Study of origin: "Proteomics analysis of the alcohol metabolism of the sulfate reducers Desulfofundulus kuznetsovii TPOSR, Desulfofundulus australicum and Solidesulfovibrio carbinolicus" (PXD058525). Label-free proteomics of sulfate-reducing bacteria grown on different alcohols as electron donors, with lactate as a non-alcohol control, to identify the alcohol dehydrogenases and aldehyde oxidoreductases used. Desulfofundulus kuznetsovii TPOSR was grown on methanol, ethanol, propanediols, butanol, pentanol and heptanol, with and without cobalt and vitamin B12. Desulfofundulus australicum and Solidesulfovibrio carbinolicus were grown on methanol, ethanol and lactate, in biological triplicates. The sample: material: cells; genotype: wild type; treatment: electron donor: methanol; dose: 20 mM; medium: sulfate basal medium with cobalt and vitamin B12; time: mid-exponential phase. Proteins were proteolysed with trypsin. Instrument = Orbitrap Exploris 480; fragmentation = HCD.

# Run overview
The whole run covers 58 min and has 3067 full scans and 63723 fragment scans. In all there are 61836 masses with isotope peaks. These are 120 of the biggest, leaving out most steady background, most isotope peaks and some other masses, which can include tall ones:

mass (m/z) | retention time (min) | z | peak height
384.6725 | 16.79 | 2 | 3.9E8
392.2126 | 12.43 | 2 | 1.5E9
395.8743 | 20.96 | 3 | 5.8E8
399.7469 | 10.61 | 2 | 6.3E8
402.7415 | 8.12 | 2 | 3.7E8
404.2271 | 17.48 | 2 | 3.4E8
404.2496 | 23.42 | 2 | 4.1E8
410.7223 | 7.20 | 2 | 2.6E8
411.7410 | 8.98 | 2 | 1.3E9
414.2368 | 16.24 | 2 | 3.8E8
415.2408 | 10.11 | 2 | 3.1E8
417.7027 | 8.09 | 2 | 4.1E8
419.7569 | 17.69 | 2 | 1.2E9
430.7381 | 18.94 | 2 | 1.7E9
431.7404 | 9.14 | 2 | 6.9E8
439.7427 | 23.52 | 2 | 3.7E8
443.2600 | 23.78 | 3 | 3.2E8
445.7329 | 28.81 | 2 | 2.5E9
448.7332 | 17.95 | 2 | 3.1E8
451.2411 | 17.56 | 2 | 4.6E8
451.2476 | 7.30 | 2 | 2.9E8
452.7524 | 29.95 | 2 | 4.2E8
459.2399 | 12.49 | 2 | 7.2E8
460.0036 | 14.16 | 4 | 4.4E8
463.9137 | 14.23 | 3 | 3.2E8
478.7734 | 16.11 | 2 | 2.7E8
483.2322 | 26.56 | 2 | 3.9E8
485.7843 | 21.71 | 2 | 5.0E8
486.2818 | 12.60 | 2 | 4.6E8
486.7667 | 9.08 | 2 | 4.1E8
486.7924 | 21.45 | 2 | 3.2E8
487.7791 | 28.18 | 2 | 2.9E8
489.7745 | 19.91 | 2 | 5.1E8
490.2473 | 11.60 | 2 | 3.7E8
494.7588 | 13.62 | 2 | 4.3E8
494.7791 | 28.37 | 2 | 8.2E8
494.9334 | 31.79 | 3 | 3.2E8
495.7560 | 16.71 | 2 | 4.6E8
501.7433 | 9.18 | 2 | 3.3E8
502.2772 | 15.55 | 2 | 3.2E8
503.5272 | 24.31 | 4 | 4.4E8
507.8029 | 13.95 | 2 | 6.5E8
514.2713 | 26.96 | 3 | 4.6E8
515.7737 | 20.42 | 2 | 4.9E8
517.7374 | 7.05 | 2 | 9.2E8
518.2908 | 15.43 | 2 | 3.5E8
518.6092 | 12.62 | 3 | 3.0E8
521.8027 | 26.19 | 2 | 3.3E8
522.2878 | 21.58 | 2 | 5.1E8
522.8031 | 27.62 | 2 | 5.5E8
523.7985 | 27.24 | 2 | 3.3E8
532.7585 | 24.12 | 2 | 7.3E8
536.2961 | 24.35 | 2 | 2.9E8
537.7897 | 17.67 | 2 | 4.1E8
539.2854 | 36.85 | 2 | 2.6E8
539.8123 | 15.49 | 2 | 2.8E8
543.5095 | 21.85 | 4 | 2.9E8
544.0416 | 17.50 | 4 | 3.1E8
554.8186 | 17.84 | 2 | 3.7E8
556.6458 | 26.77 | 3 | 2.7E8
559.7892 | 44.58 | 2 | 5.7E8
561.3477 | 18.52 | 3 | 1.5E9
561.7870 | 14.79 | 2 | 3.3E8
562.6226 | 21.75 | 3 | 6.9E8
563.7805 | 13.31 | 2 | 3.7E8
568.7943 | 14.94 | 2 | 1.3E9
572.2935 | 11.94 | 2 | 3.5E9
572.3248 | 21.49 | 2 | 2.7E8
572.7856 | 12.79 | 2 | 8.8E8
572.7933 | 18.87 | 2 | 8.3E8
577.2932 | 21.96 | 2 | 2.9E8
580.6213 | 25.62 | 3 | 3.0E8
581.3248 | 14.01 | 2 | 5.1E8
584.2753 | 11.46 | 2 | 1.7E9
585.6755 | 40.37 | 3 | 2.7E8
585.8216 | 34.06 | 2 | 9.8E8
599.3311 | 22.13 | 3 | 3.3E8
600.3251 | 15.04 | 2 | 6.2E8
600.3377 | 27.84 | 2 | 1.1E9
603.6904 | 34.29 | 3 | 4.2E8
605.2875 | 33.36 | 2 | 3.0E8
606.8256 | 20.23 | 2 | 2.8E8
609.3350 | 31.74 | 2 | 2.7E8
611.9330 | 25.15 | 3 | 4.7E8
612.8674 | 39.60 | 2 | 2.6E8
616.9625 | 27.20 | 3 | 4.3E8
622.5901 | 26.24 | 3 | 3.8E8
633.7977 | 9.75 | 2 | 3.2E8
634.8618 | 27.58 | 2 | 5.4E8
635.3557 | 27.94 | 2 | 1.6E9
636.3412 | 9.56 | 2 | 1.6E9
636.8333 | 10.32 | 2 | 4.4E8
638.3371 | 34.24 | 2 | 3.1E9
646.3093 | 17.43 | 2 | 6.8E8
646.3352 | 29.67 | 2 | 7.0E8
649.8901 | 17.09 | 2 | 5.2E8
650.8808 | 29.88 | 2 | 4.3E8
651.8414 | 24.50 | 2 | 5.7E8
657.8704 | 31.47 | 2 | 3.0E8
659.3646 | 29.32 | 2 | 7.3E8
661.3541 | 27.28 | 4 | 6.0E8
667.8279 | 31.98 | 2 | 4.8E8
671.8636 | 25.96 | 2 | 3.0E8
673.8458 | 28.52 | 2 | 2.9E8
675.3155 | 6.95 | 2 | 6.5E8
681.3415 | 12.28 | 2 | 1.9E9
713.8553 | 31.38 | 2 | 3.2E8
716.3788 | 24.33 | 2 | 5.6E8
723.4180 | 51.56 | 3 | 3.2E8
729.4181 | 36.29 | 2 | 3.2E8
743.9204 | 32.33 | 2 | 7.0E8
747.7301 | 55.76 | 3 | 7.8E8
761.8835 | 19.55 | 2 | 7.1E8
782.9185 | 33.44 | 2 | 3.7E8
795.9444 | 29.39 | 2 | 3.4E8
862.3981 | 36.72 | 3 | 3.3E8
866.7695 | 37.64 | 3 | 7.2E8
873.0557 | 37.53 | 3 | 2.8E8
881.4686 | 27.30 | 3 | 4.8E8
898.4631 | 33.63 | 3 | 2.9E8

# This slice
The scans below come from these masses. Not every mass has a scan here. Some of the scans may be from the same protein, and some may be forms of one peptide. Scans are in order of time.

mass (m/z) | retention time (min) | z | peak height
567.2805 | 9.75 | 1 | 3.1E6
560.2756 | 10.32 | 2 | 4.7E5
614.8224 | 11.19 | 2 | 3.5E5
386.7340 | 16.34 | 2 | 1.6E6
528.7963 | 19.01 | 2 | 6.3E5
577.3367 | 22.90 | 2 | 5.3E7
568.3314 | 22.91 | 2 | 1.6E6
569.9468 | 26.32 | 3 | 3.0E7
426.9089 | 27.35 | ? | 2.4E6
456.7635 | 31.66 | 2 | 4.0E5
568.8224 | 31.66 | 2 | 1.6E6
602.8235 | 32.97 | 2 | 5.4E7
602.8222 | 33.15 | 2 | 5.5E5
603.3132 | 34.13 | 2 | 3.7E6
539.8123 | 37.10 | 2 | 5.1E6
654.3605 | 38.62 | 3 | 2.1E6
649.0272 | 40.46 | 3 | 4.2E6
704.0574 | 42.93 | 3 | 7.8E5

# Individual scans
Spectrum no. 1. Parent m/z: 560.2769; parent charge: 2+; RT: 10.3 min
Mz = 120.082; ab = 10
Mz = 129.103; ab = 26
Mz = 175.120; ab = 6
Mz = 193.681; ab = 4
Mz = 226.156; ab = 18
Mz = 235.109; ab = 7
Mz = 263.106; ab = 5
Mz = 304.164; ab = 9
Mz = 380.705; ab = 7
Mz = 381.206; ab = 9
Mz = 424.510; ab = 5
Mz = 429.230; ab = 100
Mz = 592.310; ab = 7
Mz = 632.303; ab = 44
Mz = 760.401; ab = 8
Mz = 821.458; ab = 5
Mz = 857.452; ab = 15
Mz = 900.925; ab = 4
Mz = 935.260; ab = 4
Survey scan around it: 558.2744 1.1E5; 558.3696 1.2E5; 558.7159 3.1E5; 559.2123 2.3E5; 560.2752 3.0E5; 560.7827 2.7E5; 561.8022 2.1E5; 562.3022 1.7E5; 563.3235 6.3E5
Peaks accounted for:
175.120: y1 +R
304.164: y2 +E
632.303: y5 +AQE
760.401: y6 +K
380.705: y6++
857.452: y7 +P
429.230: y7++
263.106: b2 +FD
235.109: a2
226.156: PK internal
120.082: Imm-F
Sequence: FDPKAQEER - firm, 99%
From: Fumarate reductase iron-sulfur subunit (frdB, A0A4P6HL12, Solidesulfovibrio carbinolicus)

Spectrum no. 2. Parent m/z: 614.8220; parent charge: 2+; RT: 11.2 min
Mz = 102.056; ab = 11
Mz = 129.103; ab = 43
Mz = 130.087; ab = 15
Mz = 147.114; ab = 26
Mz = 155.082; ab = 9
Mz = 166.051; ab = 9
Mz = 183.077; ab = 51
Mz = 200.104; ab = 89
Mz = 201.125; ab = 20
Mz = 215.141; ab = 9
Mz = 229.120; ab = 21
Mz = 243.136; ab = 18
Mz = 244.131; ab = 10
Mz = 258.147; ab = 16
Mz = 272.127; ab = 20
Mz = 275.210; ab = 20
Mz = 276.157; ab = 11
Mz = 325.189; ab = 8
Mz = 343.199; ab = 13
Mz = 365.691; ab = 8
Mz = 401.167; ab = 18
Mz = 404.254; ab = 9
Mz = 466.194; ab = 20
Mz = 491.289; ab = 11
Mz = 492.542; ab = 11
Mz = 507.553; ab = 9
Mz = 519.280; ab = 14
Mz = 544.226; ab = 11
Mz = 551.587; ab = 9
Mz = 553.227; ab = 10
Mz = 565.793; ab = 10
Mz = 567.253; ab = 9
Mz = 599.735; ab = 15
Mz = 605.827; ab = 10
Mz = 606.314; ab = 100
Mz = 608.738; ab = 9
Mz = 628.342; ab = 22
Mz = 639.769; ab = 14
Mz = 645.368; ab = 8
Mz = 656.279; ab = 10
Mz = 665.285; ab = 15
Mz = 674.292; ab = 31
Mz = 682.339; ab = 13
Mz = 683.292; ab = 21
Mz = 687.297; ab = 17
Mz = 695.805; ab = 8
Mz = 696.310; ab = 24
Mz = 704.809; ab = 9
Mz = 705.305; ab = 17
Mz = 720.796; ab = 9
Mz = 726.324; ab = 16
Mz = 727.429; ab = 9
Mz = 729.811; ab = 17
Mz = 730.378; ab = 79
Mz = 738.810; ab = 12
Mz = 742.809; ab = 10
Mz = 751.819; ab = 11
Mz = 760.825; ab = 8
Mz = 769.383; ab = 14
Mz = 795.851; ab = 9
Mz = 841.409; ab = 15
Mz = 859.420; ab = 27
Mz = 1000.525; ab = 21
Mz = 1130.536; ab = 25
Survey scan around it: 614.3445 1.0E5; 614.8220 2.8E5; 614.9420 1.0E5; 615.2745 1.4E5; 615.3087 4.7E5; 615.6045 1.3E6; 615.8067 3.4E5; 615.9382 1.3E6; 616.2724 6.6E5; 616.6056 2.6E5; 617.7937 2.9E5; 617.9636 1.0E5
Peaks accounted for:
147.114: y1 +K
275.210: y2 +K
491.289: y4 +TD
628.342: y5 +H
1000.525: y8 +SWV
229.120: b2 +VE
129.103: y1-H2O
130.087: y1-NH3
201.125: a2
605.827: p-H2O++
606.314: p-NH3++
102.056: Imm-E
Sequence: VESWVHTDKK - firm, 99%
From: Fumarate reductase iron-sulfur subunit (frdB, A0A4P6HL12, Solidesulfovibrio carbinolicus)

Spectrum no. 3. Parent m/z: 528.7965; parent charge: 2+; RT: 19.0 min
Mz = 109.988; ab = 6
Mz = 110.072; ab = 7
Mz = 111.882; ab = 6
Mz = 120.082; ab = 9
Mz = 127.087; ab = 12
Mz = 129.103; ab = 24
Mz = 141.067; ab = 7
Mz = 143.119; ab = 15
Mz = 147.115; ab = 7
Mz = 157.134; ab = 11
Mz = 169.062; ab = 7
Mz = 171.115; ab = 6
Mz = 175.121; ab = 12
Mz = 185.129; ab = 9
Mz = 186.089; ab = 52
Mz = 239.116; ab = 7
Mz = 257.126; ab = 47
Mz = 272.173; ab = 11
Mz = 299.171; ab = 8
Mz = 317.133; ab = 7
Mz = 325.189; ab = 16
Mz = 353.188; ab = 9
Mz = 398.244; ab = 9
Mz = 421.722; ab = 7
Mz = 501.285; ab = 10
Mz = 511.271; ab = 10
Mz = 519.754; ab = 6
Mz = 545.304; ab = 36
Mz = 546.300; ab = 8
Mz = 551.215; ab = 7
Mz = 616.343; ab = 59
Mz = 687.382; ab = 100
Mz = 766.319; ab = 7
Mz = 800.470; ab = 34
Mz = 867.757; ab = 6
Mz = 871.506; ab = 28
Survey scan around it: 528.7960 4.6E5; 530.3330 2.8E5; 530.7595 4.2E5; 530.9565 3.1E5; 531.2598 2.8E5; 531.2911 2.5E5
Peaks accounted for:
175.121: y1 +R
545.304: y5
616.343: y6 +A
687.382: y7 +A
800.470: y8 +L
871.506: y9 +A
186.089: b2 +AN
257.126: b3 +A
169.062: b2-NH3
239.116: b3-H2O
353.188: b4-NH3
157.134: AL-CO internal
185.129: AL internal
Sequence: ANALAAGELAR - firm, 99%
From: dTDP-4-dehydrorhamnose reductase (C3Y92_20430, A0A4P6HQN2, Solidesulfovibrio carbinolicus)

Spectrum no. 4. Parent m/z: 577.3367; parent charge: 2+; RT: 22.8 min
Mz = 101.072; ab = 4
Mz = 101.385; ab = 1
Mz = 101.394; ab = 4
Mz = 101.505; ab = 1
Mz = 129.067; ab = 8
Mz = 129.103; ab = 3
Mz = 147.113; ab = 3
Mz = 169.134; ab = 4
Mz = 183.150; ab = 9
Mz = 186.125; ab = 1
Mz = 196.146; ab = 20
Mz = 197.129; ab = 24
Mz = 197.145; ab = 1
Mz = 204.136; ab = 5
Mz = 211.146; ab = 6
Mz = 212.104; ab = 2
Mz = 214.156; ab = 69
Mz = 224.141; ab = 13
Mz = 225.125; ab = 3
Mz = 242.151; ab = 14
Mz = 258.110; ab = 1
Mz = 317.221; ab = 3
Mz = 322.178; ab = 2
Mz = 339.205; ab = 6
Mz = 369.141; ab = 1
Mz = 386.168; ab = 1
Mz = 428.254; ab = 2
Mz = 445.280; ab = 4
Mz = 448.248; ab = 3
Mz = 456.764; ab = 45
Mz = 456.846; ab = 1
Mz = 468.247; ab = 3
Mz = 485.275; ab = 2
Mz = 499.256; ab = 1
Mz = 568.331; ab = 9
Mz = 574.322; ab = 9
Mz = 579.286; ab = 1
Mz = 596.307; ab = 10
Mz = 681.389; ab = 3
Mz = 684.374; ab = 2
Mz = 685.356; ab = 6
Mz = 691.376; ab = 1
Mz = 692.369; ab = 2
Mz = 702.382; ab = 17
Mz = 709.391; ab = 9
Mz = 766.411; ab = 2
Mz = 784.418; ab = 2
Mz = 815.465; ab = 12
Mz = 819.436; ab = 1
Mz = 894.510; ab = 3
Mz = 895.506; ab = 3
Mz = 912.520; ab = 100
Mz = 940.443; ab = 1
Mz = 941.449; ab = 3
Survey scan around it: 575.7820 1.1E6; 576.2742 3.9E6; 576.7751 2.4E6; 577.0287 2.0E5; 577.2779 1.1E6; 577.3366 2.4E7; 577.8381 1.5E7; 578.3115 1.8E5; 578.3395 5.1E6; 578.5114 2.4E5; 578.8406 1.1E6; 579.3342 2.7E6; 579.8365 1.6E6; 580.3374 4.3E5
Peaks accounted for:
147.113: y1 +K
204.136: y2 +G
317.221: y3 +L
445.280: y4 +Q
574.322: y5 +E
702.382: y6 +Q
815.465: y7 +L
912.520: y8 +P
456.764: y8++
242.151: b2 +QI
339.205: b3 +P
709.391: b6 +LQE
129.103: y1-H2O
186.125: y2-H2O
428.254: y4-NH3
684.374: y6-H2O
685.356: y6-NH3
894.510: y8-H2O
448.248: y8-NH3++
224.141: b2-H2O
225.125: b2-NH3
322.178: b3-NH3
691.376: b6-H2O
692.369: b6-NH3
819.436: b7-H2O
101.072: a1
214.156: a2
568.331: p-H2O++
183.150: IP-CO internal
211.146: IP internal
258.110: QE internal
386.168: QEQ internal
468.247: PLQE internal
499.256: LQEQ internal
596.307: PLQEQ internal
895.506: y8-H2O iso1
Sequence: QIPLQEQLGK - firm, 99%
From: Fumarate reductase iron-sulfur subunit (frdB, A0A4P6HL12, Solidesulfovibrio carbinolicus)

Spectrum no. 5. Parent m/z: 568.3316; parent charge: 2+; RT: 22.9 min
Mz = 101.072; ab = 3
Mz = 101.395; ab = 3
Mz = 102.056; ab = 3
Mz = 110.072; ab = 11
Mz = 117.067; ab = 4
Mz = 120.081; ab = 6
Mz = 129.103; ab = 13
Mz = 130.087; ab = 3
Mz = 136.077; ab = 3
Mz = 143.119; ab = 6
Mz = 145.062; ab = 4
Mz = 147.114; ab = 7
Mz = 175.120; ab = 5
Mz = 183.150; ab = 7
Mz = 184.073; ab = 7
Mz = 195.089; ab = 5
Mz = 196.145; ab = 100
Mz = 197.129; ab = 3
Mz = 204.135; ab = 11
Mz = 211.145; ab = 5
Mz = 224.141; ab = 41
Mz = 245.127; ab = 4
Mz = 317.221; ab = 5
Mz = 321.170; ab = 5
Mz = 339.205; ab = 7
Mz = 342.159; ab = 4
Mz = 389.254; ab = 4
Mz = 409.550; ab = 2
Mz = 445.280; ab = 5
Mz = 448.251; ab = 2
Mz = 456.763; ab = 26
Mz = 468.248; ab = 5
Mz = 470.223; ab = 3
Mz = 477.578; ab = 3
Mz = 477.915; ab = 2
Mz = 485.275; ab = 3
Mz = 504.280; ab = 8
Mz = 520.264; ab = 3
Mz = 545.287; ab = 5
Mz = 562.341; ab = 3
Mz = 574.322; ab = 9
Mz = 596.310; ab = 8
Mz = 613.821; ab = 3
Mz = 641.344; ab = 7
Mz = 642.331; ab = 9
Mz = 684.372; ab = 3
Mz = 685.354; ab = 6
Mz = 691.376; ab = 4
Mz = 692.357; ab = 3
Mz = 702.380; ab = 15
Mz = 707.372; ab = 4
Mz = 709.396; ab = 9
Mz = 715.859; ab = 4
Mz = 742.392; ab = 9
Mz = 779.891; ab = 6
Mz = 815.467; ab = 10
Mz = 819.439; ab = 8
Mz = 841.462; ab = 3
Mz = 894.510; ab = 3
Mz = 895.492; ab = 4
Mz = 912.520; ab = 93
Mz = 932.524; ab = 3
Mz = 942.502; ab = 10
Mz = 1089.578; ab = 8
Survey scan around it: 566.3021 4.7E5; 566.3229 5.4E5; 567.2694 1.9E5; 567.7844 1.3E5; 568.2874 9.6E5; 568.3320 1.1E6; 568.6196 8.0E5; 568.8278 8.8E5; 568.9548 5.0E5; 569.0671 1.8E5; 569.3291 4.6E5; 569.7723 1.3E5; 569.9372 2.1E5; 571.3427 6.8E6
Peaks accounted for: no assignments
Sequence: unassigned

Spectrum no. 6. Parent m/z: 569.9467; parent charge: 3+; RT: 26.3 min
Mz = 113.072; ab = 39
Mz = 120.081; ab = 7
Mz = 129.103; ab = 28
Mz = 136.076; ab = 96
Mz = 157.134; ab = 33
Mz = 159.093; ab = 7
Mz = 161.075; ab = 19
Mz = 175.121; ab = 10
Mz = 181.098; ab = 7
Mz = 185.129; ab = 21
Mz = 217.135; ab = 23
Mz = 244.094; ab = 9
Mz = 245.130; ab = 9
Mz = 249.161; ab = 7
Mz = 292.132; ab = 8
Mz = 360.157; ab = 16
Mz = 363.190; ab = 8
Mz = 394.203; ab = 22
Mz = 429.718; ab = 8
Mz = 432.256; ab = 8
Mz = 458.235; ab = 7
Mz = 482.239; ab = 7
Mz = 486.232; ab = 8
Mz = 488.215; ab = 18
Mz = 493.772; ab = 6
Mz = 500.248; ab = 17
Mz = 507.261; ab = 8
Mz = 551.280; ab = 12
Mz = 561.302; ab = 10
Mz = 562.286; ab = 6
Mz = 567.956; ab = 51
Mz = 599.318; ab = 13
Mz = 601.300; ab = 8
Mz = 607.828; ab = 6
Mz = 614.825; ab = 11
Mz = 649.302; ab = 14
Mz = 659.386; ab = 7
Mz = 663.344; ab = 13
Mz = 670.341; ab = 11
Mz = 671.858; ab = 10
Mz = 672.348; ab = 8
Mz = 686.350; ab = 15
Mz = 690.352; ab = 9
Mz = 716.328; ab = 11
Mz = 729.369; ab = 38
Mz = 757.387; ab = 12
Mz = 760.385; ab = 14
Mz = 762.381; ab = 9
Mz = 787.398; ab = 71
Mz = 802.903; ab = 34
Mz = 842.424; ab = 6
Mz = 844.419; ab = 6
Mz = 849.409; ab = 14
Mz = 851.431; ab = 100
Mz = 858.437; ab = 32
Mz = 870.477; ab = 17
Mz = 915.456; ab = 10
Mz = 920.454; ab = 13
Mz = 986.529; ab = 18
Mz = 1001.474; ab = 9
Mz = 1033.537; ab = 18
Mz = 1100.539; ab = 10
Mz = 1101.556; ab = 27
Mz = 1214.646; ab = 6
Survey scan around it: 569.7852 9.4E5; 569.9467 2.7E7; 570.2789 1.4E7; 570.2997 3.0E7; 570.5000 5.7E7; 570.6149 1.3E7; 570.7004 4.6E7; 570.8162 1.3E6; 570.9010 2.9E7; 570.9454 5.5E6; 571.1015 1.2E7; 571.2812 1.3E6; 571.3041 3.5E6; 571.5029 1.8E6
Peaks accounted for:
363.190: y3 +TDK
500.248: y4 +H
599.318: y5 +V
1001.474: y8 +ESW
1100.539: y9 +V
614.825: y10++ +K
760.385: y12++ +YQ
507.261: y12+++
129.103: y1-H2O
482.239: y4-H2O
670.341: y11-NH3++
161.075: a2
136.076: Imm-Y
159.093: Imm-W
Sequence: GMYQKVESWVHTDK - firm, 98%
From: Fumarate reductase iron-sulfur subunit (frdB, A0A4P6HL12, Solidesulfovibrio carbinolicus)

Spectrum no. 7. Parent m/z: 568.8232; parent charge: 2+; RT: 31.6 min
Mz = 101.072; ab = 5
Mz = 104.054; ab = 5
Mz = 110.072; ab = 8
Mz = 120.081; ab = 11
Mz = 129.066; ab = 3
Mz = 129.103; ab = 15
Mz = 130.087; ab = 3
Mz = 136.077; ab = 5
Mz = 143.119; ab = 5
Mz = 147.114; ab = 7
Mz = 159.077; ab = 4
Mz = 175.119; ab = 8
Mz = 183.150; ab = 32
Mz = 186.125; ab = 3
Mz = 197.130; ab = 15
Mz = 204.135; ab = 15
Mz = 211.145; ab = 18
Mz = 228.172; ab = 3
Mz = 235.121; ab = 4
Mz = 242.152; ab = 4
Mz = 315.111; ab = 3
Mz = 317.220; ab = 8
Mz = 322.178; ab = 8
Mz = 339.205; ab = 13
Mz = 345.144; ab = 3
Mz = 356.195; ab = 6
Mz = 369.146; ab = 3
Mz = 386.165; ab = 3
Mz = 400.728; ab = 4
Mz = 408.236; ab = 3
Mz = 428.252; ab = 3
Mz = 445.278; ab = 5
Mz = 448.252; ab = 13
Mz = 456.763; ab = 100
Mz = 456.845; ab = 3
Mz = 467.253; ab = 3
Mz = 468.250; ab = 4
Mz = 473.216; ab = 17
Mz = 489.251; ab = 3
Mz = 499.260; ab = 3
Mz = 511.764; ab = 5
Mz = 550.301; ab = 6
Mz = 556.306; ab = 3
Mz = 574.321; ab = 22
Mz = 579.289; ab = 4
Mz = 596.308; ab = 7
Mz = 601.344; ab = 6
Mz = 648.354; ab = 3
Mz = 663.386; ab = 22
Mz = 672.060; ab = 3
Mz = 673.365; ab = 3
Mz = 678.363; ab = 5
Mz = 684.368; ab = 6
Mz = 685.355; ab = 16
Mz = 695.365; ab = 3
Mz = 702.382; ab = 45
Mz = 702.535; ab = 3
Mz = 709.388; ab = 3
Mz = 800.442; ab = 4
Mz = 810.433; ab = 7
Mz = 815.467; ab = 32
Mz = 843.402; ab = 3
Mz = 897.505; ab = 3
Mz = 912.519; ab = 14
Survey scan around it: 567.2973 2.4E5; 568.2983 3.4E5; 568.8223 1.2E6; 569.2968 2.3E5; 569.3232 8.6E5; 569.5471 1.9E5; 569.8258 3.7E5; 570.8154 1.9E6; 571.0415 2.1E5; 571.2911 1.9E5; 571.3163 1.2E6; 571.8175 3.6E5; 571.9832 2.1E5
Compared with scan 4, this peptide measures about 17.03 Da lighter. Recurring here: scan 4's y2, y3, y4, y5, y6, y7, y8 and y8++. Shifted by that mass: scan 4's b3 to 322.178.
Peaks accounted for:
147.114: y1 +K
204.135: y2 +G
317.220: y3 +L
445.278: y4 +Q
574.321: y5 +E
702.382: y6 +Q
815.467: y7 +L
408.236: y7++
912.519: y8 +P
456.763: y8++
322.178: b3 +[Gln->pyro-Glu]-QIP
129.103: y1-H2O
130.087: y1-NH3
186.125: y2-H2O
428.252: y4-NH3
556.306: y5-H2O
684.368: y6-H2O
685.355: y6-NH3
448.252: y8-NH3++
197.130: a2
183.150: IP-CO internal
211.145: IP internal
242.152: LQ internal
339.205: PLQ internal
468.250: PLQE internal
596.308: PLQEQ internal
709.388: PLQEQL internal
101.072: Imm-Q
Sequence: [Gln->pyro-Glu]-QIPLQEQLGK - firm, 99%
From: Fumarate reductase iron-sulfur subunit (frdB, A0A4P6HL12, Solidesulfovibrio carbinolicus)

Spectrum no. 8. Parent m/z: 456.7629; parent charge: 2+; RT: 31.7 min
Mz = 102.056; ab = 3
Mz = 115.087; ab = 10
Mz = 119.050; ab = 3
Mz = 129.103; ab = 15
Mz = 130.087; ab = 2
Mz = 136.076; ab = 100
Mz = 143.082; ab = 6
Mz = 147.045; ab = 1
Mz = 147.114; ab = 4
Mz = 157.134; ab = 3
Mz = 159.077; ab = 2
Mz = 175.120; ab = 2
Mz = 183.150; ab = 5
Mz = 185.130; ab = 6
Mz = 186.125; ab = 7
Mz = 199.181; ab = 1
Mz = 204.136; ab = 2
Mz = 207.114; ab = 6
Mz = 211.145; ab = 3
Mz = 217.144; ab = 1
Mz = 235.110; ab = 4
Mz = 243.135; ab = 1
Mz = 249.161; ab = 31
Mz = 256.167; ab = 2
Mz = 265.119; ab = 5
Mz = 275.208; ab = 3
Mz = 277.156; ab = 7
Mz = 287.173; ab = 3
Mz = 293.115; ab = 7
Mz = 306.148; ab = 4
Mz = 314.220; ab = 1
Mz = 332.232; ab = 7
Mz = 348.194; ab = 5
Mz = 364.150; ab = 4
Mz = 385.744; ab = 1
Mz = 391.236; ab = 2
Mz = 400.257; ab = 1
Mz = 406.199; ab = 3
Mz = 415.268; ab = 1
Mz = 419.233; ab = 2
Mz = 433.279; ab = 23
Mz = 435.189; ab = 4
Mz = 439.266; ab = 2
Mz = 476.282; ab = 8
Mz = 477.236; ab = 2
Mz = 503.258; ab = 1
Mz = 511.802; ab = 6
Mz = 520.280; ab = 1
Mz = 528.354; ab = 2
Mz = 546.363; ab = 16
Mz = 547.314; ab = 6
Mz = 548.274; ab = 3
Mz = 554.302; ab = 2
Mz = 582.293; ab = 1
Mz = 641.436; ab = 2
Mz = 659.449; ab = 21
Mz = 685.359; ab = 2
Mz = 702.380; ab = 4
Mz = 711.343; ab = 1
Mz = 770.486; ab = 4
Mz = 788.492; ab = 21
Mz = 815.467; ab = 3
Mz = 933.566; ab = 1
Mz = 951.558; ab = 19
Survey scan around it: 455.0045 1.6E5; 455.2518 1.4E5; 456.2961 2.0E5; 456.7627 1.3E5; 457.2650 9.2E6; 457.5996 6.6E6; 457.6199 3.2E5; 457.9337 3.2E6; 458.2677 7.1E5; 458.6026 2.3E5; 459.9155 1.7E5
Relative to scan 4, this peptide measures about 241.15 Da lighter. The peaks in common include scan 4's y1, y2, y6 and y7.
Peaks accounted for:
147.114: y1 +K
204.136: y2 +G
702.380: y6
815.467: y7 +L
211.145: b2 +PL
129.103: y1-H2O
130.087: y1-NH3
186.125: y2-H2O
685.359: y6-NH3
183.150: a2
102.056: Imm-E
Sequence: PLQEQLGK - fair, 65%
From: Fumarate reductase iron-sulfur subunit (frdB, A0A4P6HL12, Solidesulfovibrio carbinolicus), if the peptide is right

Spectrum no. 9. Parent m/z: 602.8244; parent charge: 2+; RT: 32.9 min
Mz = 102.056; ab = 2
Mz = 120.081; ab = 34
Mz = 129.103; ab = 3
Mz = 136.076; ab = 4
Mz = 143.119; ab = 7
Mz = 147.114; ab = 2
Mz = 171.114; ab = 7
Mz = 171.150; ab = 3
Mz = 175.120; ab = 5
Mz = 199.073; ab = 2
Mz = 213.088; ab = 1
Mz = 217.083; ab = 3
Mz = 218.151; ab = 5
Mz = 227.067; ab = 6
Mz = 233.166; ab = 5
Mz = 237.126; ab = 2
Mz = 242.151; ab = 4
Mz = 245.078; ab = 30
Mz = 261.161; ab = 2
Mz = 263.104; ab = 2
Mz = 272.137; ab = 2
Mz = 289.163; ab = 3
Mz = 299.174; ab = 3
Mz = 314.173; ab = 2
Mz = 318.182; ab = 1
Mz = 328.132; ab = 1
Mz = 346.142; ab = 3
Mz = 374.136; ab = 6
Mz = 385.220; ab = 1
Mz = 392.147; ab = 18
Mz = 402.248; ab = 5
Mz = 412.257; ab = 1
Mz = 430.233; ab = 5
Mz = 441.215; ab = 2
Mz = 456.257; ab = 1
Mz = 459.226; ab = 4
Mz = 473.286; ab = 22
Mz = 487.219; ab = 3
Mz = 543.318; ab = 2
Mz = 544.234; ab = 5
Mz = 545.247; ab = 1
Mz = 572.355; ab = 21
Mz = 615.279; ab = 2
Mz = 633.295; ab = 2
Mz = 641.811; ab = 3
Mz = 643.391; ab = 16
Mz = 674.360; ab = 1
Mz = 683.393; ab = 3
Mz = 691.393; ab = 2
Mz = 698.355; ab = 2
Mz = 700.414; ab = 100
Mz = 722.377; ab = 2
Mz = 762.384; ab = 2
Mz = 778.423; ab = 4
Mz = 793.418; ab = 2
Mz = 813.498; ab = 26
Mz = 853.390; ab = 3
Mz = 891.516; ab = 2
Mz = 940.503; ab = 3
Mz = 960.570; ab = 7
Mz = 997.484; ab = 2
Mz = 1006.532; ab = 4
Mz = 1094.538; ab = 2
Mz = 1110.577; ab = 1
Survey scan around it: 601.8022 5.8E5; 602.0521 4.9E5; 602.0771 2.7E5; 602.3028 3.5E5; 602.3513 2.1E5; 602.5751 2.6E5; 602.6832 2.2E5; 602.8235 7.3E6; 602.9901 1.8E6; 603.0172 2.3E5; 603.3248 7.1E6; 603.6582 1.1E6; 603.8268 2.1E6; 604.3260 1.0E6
Peaks accounted for:
175.120: y1 +R
289.163: y2 +N
402.248: y3 +L
473.286: y4 +A
572.355: y5 +V
643.391: y6 +A
700.414: y7 +G
813.498: y8 +L
960.570: y9 +F
245.078: b2 +ED
392.147: b3 +F
633.295: b6 +LGA
272.137: y2-NH3
385.220: y3-NH3
456.257: y4-NH3
683.393: y7-NH3
227.067: b2-H2O
374.136: b3-H2O
487.219: b4-H2O
615.279: b6-H2O
102.056: a1
217.083: a2
233.166: FL-CO internal
242.151: LGA internal
261.161: FL internal
263.104: DF internal
299.174: ALN internal
318.182: FLG internal
120.081: Imm-F
Sequence: EDFLGAVALNR - firm, 99%
From: Fumarate reductase iron-sulfur subunit (frdB, A0A4P6HL12, Solidesulfovibrio carbinolicus)
Probably co-isolated: AVIGAIGDIDAHMLPDAK, 3+, precursor 602.99. Ions: y1 147.114, b2 171.114, y2 218.151, b5 412.257, y4 430.233, y5 543.318, y6 674.360, y9 997.484

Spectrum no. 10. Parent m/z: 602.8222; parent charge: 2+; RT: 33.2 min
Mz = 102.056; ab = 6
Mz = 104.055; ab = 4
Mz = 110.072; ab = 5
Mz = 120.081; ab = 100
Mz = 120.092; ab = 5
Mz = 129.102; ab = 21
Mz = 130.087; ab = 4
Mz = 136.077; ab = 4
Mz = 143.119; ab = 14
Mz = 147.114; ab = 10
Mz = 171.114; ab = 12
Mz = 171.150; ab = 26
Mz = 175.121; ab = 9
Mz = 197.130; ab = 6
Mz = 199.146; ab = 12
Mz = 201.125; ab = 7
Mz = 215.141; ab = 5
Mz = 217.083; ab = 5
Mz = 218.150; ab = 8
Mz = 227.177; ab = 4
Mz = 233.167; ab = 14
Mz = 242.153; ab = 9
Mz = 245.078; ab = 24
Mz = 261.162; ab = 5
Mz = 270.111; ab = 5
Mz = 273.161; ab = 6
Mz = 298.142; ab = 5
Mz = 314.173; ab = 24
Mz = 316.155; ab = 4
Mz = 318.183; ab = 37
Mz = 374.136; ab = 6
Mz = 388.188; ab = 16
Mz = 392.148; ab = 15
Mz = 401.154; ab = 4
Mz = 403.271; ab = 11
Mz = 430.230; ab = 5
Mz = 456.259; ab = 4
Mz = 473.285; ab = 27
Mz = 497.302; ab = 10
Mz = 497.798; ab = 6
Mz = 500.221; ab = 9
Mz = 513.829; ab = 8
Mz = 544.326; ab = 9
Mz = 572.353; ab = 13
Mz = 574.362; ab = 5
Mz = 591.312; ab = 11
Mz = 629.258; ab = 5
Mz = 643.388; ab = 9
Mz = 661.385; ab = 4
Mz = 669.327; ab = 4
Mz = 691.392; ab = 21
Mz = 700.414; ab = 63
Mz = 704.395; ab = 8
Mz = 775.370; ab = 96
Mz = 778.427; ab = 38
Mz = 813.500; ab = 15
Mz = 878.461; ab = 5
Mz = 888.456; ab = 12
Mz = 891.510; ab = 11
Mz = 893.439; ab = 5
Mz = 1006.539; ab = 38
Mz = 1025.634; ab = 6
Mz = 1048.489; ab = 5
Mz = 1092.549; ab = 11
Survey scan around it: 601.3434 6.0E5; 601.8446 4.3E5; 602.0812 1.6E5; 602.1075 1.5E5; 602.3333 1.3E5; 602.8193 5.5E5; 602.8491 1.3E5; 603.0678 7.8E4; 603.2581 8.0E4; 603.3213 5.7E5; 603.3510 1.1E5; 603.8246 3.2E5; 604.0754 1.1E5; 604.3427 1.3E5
The same precursor as scan 9 and at about the same time. The peaks in common include that scan's b2, b3, y1, y4, y5, y6, y7 and y8.
Peaks accounted for:
175.121: y1 +R
473.285: y4 +ALN
572.353: y5 +V
643.388: y6 +A
700.414: y7 +G
813.500: y8 +L
245.078: b2 +ED
392.148: b3 +F
456.259: y4-NH3
374.136: b3-H2O
102.056: a1
217.083: a2
242.153: LGA internal
318.183: FLG internal
120.081: Imm-F
Sequence: EDFLGAVALNR - firm, 99%
From: Fumarate reductase iron-sulfur subunit (frdB, A0A4P6HL12, Solidesulfovibrio carbinolicus)
Probably co-isolated: VVDLSFAGGLAR, 2+, precursor 602.84. Ions: b2 199.146, b3 314.173, y6 544.326, y7 691.392, y8 778.427, y9 891.510, y10 1006.539

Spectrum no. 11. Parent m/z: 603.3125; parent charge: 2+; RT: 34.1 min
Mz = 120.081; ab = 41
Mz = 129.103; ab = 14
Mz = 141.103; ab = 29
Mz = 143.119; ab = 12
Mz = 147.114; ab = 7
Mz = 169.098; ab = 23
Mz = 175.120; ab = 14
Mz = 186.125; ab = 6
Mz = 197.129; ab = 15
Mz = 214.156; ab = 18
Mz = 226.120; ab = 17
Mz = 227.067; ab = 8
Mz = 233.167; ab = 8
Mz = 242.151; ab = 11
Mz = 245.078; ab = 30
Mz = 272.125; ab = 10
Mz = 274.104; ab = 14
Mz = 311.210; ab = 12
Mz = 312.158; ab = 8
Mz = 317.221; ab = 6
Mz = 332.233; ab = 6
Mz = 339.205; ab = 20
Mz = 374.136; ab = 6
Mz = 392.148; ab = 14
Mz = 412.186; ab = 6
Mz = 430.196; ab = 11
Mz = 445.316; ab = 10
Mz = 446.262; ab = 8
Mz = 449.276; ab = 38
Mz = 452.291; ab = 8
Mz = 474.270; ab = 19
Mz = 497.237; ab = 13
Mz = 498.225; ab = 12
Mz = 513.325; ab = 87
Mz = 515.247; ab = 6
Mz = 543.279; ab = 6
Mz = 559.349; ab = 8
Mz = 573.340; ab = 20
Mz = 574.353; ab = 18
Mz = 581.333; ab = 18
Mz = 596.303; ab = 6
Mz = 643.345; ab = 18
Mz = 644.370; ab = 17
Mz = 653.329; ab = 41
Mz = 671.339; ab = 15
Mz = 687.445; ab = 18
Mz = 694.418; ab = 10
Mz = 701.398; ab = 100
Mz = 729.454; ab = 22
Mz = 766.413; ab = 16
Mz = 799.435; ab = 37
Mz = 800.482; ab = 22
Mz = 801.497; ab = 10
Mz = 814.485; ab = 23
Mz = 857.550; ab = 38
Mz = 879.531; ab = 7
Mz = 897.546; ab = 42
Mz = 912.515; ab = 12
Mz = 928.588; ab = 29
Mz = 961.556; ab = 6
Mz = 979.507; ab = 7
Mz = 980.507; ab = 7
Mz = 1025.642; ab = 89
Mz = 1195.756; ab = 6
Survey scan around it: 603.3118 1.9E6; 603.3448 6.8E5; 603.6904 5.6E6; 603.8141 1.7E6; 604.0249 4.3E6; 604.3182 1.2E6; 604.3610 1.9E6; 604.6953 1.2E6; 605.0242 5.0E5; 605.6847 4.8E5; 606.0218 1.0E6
Relative to scan 9, the neutral mass is about 0.98 Da heavier. The peaks in common include that scan's b2, b3 and y1. Moved by the same mass: that scan's y4 to 474.270, y5 to 573.340, y6 to 644.370, y7 to 701.398, y8 to 814.485.
Peaks accounted for:
175.120: y1 +R
474.270: y4 +ALN[Deamidated]
573.340: y5 +V
644.370: y6 +A
701.398: y7 +G
814.485: y8 +L
961.556: y9 +F
245.078: b2 +ED
392.148: b3 +F
227.067: b2-H2O
374.136: b3-H2O
242.151: LGA internal
120.081: Imm-F
Sequence: EDFLGAVALN[Deamidated]R - good, 95%
From: Fumarate reductase iron-sulfur subunit (frdB, A0A4P6HL12, Solidesulfovibrio carbinolicus)

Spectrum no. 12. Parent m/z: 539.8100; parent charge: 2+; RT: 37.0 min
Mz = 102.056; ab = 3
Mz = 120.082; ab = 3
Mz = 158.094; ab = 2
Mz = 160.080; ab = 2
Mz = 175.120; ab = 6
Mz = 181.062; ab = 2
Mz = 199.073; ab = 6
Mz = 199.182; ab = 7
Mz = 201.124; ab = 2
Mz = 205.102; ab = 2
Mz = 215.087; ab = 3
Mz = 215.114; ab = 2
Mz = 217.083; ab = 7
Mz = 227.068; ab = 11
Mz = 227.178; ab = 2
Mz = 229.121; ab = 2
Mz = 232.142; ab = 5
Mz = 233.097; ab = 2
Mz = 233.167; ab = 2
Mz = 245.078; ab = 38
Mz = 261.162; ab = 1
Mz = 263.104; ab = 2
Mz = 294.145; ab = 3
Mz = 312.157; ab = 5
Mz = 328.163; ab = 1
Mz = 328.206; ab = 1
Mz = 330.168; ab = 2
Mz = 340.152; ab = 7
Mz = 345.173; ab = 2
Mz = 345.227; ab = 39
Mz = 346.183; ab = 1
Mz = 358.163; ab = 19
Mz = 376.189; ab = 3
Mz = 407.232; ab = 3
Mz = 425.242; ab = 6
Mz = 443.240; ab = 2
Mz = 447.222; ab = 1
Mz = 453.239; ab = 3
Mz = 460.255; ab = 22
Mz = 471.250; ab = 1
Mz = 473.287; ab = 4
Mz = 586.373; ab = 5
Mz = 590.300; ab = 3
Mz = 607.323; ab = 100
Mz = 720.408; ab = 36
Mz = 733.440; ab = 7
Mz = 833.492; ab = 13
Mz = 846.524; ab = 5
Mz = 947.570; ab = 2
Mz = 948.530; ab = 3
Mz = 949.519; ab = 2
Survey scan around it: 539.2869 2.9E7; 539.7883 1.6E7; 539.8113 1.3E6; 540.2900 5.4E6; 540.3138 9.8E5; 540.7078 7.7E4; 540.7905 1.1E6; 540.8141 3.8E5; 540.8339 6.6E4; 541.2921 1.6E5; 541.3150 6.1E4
Peaks accounted for:
175.120: y1 +R
473.287: y4 +ALN
586.373: y5 +I
733.440: y6 +F
846.524: y7 +L
947.570: y8 +T
233.097: b2 +MT
346.183: b3 +L
158.094: y1-NH3
215.087: b2-H2O
205.102: a2
120.082: Imm-F
Sequence: MTLFIALNR - good, 90%
From: Fumarate reductase iron-sulfur subunit (frdB, A0A4P6HL12, Solidesulfovibrio carbinolicus)
Probably co-isolated: EDLIFDLGR, 2+, precursor 539.29. Ions: y2 232.142, b2 245.078, y3 345.227, b3 358.163, y4 460.255, b4 471.250, y5 607.323, y6 720.408, y7 833.492

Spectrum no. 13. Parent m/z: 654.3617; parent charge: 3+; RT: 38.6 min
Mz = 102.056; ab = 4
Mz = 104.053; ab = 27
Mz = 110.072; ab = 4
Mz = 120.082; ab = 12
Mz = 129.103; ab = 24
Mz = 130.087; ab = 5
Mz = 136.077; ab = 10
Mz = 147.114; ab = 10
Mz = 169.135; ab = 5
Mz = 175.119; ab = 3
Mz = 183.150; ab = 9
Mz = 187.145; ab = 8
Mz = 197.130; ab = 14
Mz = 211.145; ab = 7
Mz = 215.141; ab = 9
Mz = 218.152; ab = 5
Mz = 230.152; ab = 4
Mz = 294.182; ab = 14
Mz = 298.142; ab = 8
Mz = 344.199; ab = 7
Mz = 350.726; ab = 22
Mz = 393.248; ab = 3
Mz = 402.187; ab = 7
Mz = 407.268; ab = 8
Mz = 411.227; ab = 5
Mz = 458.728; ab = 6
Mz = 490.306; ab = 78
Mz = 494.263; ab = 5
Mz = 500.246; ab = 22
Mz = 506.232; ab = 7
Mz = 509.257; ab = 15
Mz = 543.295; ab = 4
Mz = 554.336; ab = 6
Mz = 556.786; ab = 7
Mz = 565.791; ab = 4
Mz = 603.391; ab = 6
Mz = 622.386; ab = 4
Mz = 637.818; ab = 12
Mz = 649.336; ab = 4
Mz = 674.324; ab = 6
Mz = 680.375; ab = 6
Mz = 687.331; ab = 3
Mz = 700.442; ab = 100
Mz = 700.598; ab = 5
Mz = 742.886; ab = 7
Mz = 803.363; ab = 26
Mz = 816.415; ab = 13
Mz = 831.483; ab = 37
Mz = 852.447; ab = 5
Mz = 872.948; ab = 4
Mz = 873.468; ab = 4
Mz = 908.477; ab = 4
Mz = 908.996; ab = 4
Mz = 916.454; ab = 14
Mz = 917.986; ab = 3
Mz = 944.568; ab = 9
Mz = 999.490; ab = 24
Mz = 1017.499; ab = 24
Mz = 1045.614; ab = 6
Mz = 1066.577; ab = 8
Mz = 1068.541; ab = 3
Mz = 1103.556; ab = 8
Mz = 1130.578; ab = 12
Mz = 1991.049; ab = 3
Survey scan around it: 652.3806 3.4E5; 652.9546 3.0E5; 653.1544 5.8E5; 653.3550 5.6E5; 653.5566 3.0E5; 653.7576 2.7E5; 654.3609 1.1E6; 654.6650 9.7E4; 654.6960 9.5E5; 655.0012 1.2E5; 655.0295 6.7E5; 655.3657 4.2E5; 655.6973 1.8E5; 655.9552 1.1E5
Peaks accounted for:
147.114: y1 +K
294.182: y2 +F
393.248: y3 +V
197.130: y3++
490.306: y4 +P
603.391: y5 +L
700.442: y6 +P
350.726: y6++
831.483: y7 +M
944.568: y8 +L
1045.614: y9 +T
230.152: b2 +TK
506.232: b4 +EM[Oxidation]
674.324: b6 +PA
803.363: b7 +E
402.187: b7++
916.454: b8 +I
458.728: b8++
1017.499: b9 +T
509.257: b9++
1130.578: b10 +L
565.791: b10++
129.103: y1-H2O
130.087: y1-NH3
852.447: b8-CH4SO
999.490: b9-H2O
500.246: b9-H2O++
556.786: b10-H2O++
183.150: PL-CO internal
187.145: IT-CO internal
211.145: PL internal
215.141: IT internal
298.142: PAE internal
344.199: PVF internal
407.268: PLPV internal
411.227: PAEI internal
554.336: PLPVF internal
102.056: Imm-E
104.053: Imm-M
120.082: Imm-F
Sequence: TKEM[Oxidation]PAEITLMPLPVFK - firm, 99%
From: Fumarate reductase iron-sulfur subunit (frdB, A0A4P6HL12, Solidesulfovibrio carbinolicus)

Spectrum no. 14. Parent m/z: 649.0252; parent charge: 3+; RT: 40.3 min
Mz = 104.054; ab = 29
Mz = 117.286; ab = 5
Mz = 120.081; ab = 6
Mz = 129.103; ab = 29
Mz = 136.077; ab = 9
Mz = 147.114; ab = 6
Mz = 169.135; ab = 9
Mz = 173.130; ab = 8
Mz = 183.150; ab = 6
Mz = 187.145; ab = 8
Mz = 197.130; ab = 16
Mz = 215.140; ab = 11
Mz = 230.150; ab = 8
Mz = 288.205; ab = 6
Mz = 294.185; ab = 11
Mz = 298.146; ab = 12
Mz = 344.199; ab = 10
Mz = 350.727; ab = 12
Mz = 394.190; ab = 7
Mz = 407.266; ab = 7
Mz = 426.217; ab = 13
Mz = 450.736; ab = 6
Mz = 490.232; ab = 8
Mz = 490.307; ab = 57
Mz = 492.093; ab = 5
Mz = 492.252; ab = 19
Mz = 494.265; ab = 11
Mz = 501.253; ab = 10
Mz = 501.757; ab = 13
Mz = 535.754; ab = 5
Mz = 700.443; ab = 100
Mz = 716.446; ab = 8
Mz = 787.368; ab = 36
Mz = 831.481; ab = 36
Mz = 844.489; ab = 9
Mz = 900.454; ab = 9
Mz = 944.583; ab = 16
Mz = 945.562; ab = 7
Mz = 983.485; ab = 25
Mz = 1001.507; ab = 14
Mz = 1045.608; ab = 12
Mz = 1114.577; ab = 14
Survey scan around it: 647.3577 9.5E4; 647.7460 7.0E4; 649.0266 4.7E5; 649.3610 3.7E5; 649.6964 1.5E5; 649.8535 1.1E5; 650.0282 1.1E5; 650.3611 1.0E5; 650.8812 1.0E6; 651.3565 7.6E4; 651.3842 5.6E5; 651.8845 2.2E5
Against scan 13, the neutral mass is about 16.01 Da lighter. Recurring here: that scan's y2, y3++, y4, y6, y6++, y7, y8 and y9. Moved by the same mass, divided by the ion's charge: scan 13's b4 to 490.232, b7 to 787.368, b7++ to 394.190, b8 to 900.454, b9 to 1001.507.
Peaks accounted for:
147.114: y1 +K
294.185: y2 +F
197.130: y3++ +V
490.307: y4 +P
700.443: y6 +PL
350.727: y6++
831.481: y7 +M
944.583: y8 +L
1045.608: y9 +T
230.150: b2 +TK
490.232: b4 +EM
787.368: b7 +PAE
394.190: b7++
900.454: b8 +I
450.736: b8++
1001.507: b9 +T
501.253: b9++
1114.577: b10 +L
129.103: y1-H2O
983.485: b9-H2O
492.252: b9-H2O++
187.145: IT-CO internal
215.140: IT internal
344.199: PVF internal
407.266: PLPV internal
104.054: Imm-M
120.081: Imm-F
Sequence: TKEMPAEITLMPLPVFK - firm, 99%
From: Fumarate reductase iron-sulfur subunit (frdB, A0A4P6HL12, Solidesulfovibrio carbinolicus)

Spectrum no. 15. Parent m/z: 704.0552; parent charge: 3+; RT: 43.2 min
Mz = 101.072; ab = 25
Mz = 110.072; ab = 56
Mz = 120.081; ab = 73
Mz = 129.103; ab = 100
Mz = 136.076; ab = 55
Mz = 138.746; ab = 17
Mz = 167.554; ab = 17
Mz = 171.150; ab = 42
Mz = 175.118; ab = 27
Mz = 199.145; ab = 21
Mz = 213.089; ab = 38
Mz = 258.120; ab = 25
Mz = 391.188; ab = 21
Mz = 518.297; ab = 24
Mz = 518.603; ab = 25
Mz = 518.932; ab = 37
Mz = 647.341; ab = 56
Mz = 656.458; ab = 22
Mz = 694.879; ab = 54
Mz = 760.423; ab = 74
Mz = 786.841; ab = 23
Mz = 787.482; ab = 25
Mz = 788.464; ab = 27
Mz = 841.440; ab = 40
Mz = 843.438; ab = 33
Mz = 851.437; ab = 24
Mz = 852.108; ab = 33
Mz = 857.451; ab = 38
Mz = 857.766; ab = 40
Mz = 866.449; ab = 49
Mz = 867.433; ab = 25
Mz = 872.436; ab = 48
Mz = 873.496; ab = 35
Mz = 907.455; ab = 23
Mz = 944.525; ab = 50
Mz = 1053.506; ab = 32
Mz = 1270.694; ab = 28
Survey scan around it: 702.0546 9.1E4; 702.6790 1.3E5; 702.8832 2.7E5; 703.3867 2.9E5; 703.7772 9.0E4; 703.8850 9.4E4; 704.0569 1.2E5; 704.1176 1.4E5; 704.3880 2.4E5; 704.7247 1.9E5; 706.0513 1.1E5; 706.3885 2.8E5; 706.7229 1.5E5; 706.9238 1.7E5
Peaks accounted for:
175.118: y1 +R
518.297: y4 +ELT
647.341: y5 +E
760.423: y6 +L
873.496: y7 +L
944.525: y8 +A
841.440: b9
1053.506: b11 +PD
Sequence: KTAAPGDVTPDIALLEELTR - good, 90%
From: Uncharacterized protein (C3Y92_08055, A0A4P6HJX8, Solidesulfovibrio carbinolicus)

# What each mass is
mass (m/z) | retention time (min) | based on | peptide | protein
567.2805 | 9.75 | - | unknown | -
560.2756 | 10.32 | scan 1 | FDPKAQEER | frdB
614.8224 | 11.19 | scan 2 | VESWVHTDKK | frdB
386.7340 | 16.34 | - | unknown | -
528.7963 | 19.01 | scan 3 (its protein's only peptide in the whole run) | ANALAAGELAR | dTDP-4-dehydrorhamnose reductase (A0A4P6HQN2) (rests on one peptide)
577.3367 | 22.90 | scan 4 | QIPLQEQLGK | frdB
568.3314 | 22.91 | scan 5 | unknown | -
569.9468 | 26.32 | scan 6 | GMYQKVESWVHTDK | frdB
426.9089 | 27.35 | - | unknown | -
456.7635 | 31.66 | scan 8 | PLQEQLGK (uncertain) | frdB, if the peptide is right
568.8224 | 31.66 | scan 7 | [Gln->pyro-Glu]-QIPLQEQLGK | frdB
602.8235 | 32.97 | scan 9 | EDFLGAVALNR | frdB
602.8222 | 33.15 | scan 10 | EDFLGAVALNR | frdB
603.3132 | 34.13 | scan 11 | EDFLGAVALN[Deamidated]R | frdB
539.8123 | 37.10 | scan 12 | MTLFIALNR | frdB
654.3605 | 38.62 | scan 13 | TKEM[Oxidation]PAEITLMPLPVFK | frdB
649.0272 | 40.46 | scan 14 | TKEMPAEITLMPLPVFK | frdB
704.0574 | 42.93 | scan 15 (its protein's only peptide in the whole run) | KTAAPGDVTPDIALLEELTR | Uncharacterized protein (A0A4P6HJX8) (rests on one peptide)

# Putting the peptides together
- Scans 1, 2, 4, 6, 7, 9, 10, 11, 12, 13 and 14: 7 peptides of Fumarate reductase iron-sulfur subunit (frdB, A0A4P6HL12, Solidesulfovibrio carbinolicus). These scans cover residues 34-42, 81-97, 112-135, 167-177 and 220-229 of its 251 residues. Scan 8 may belong here too.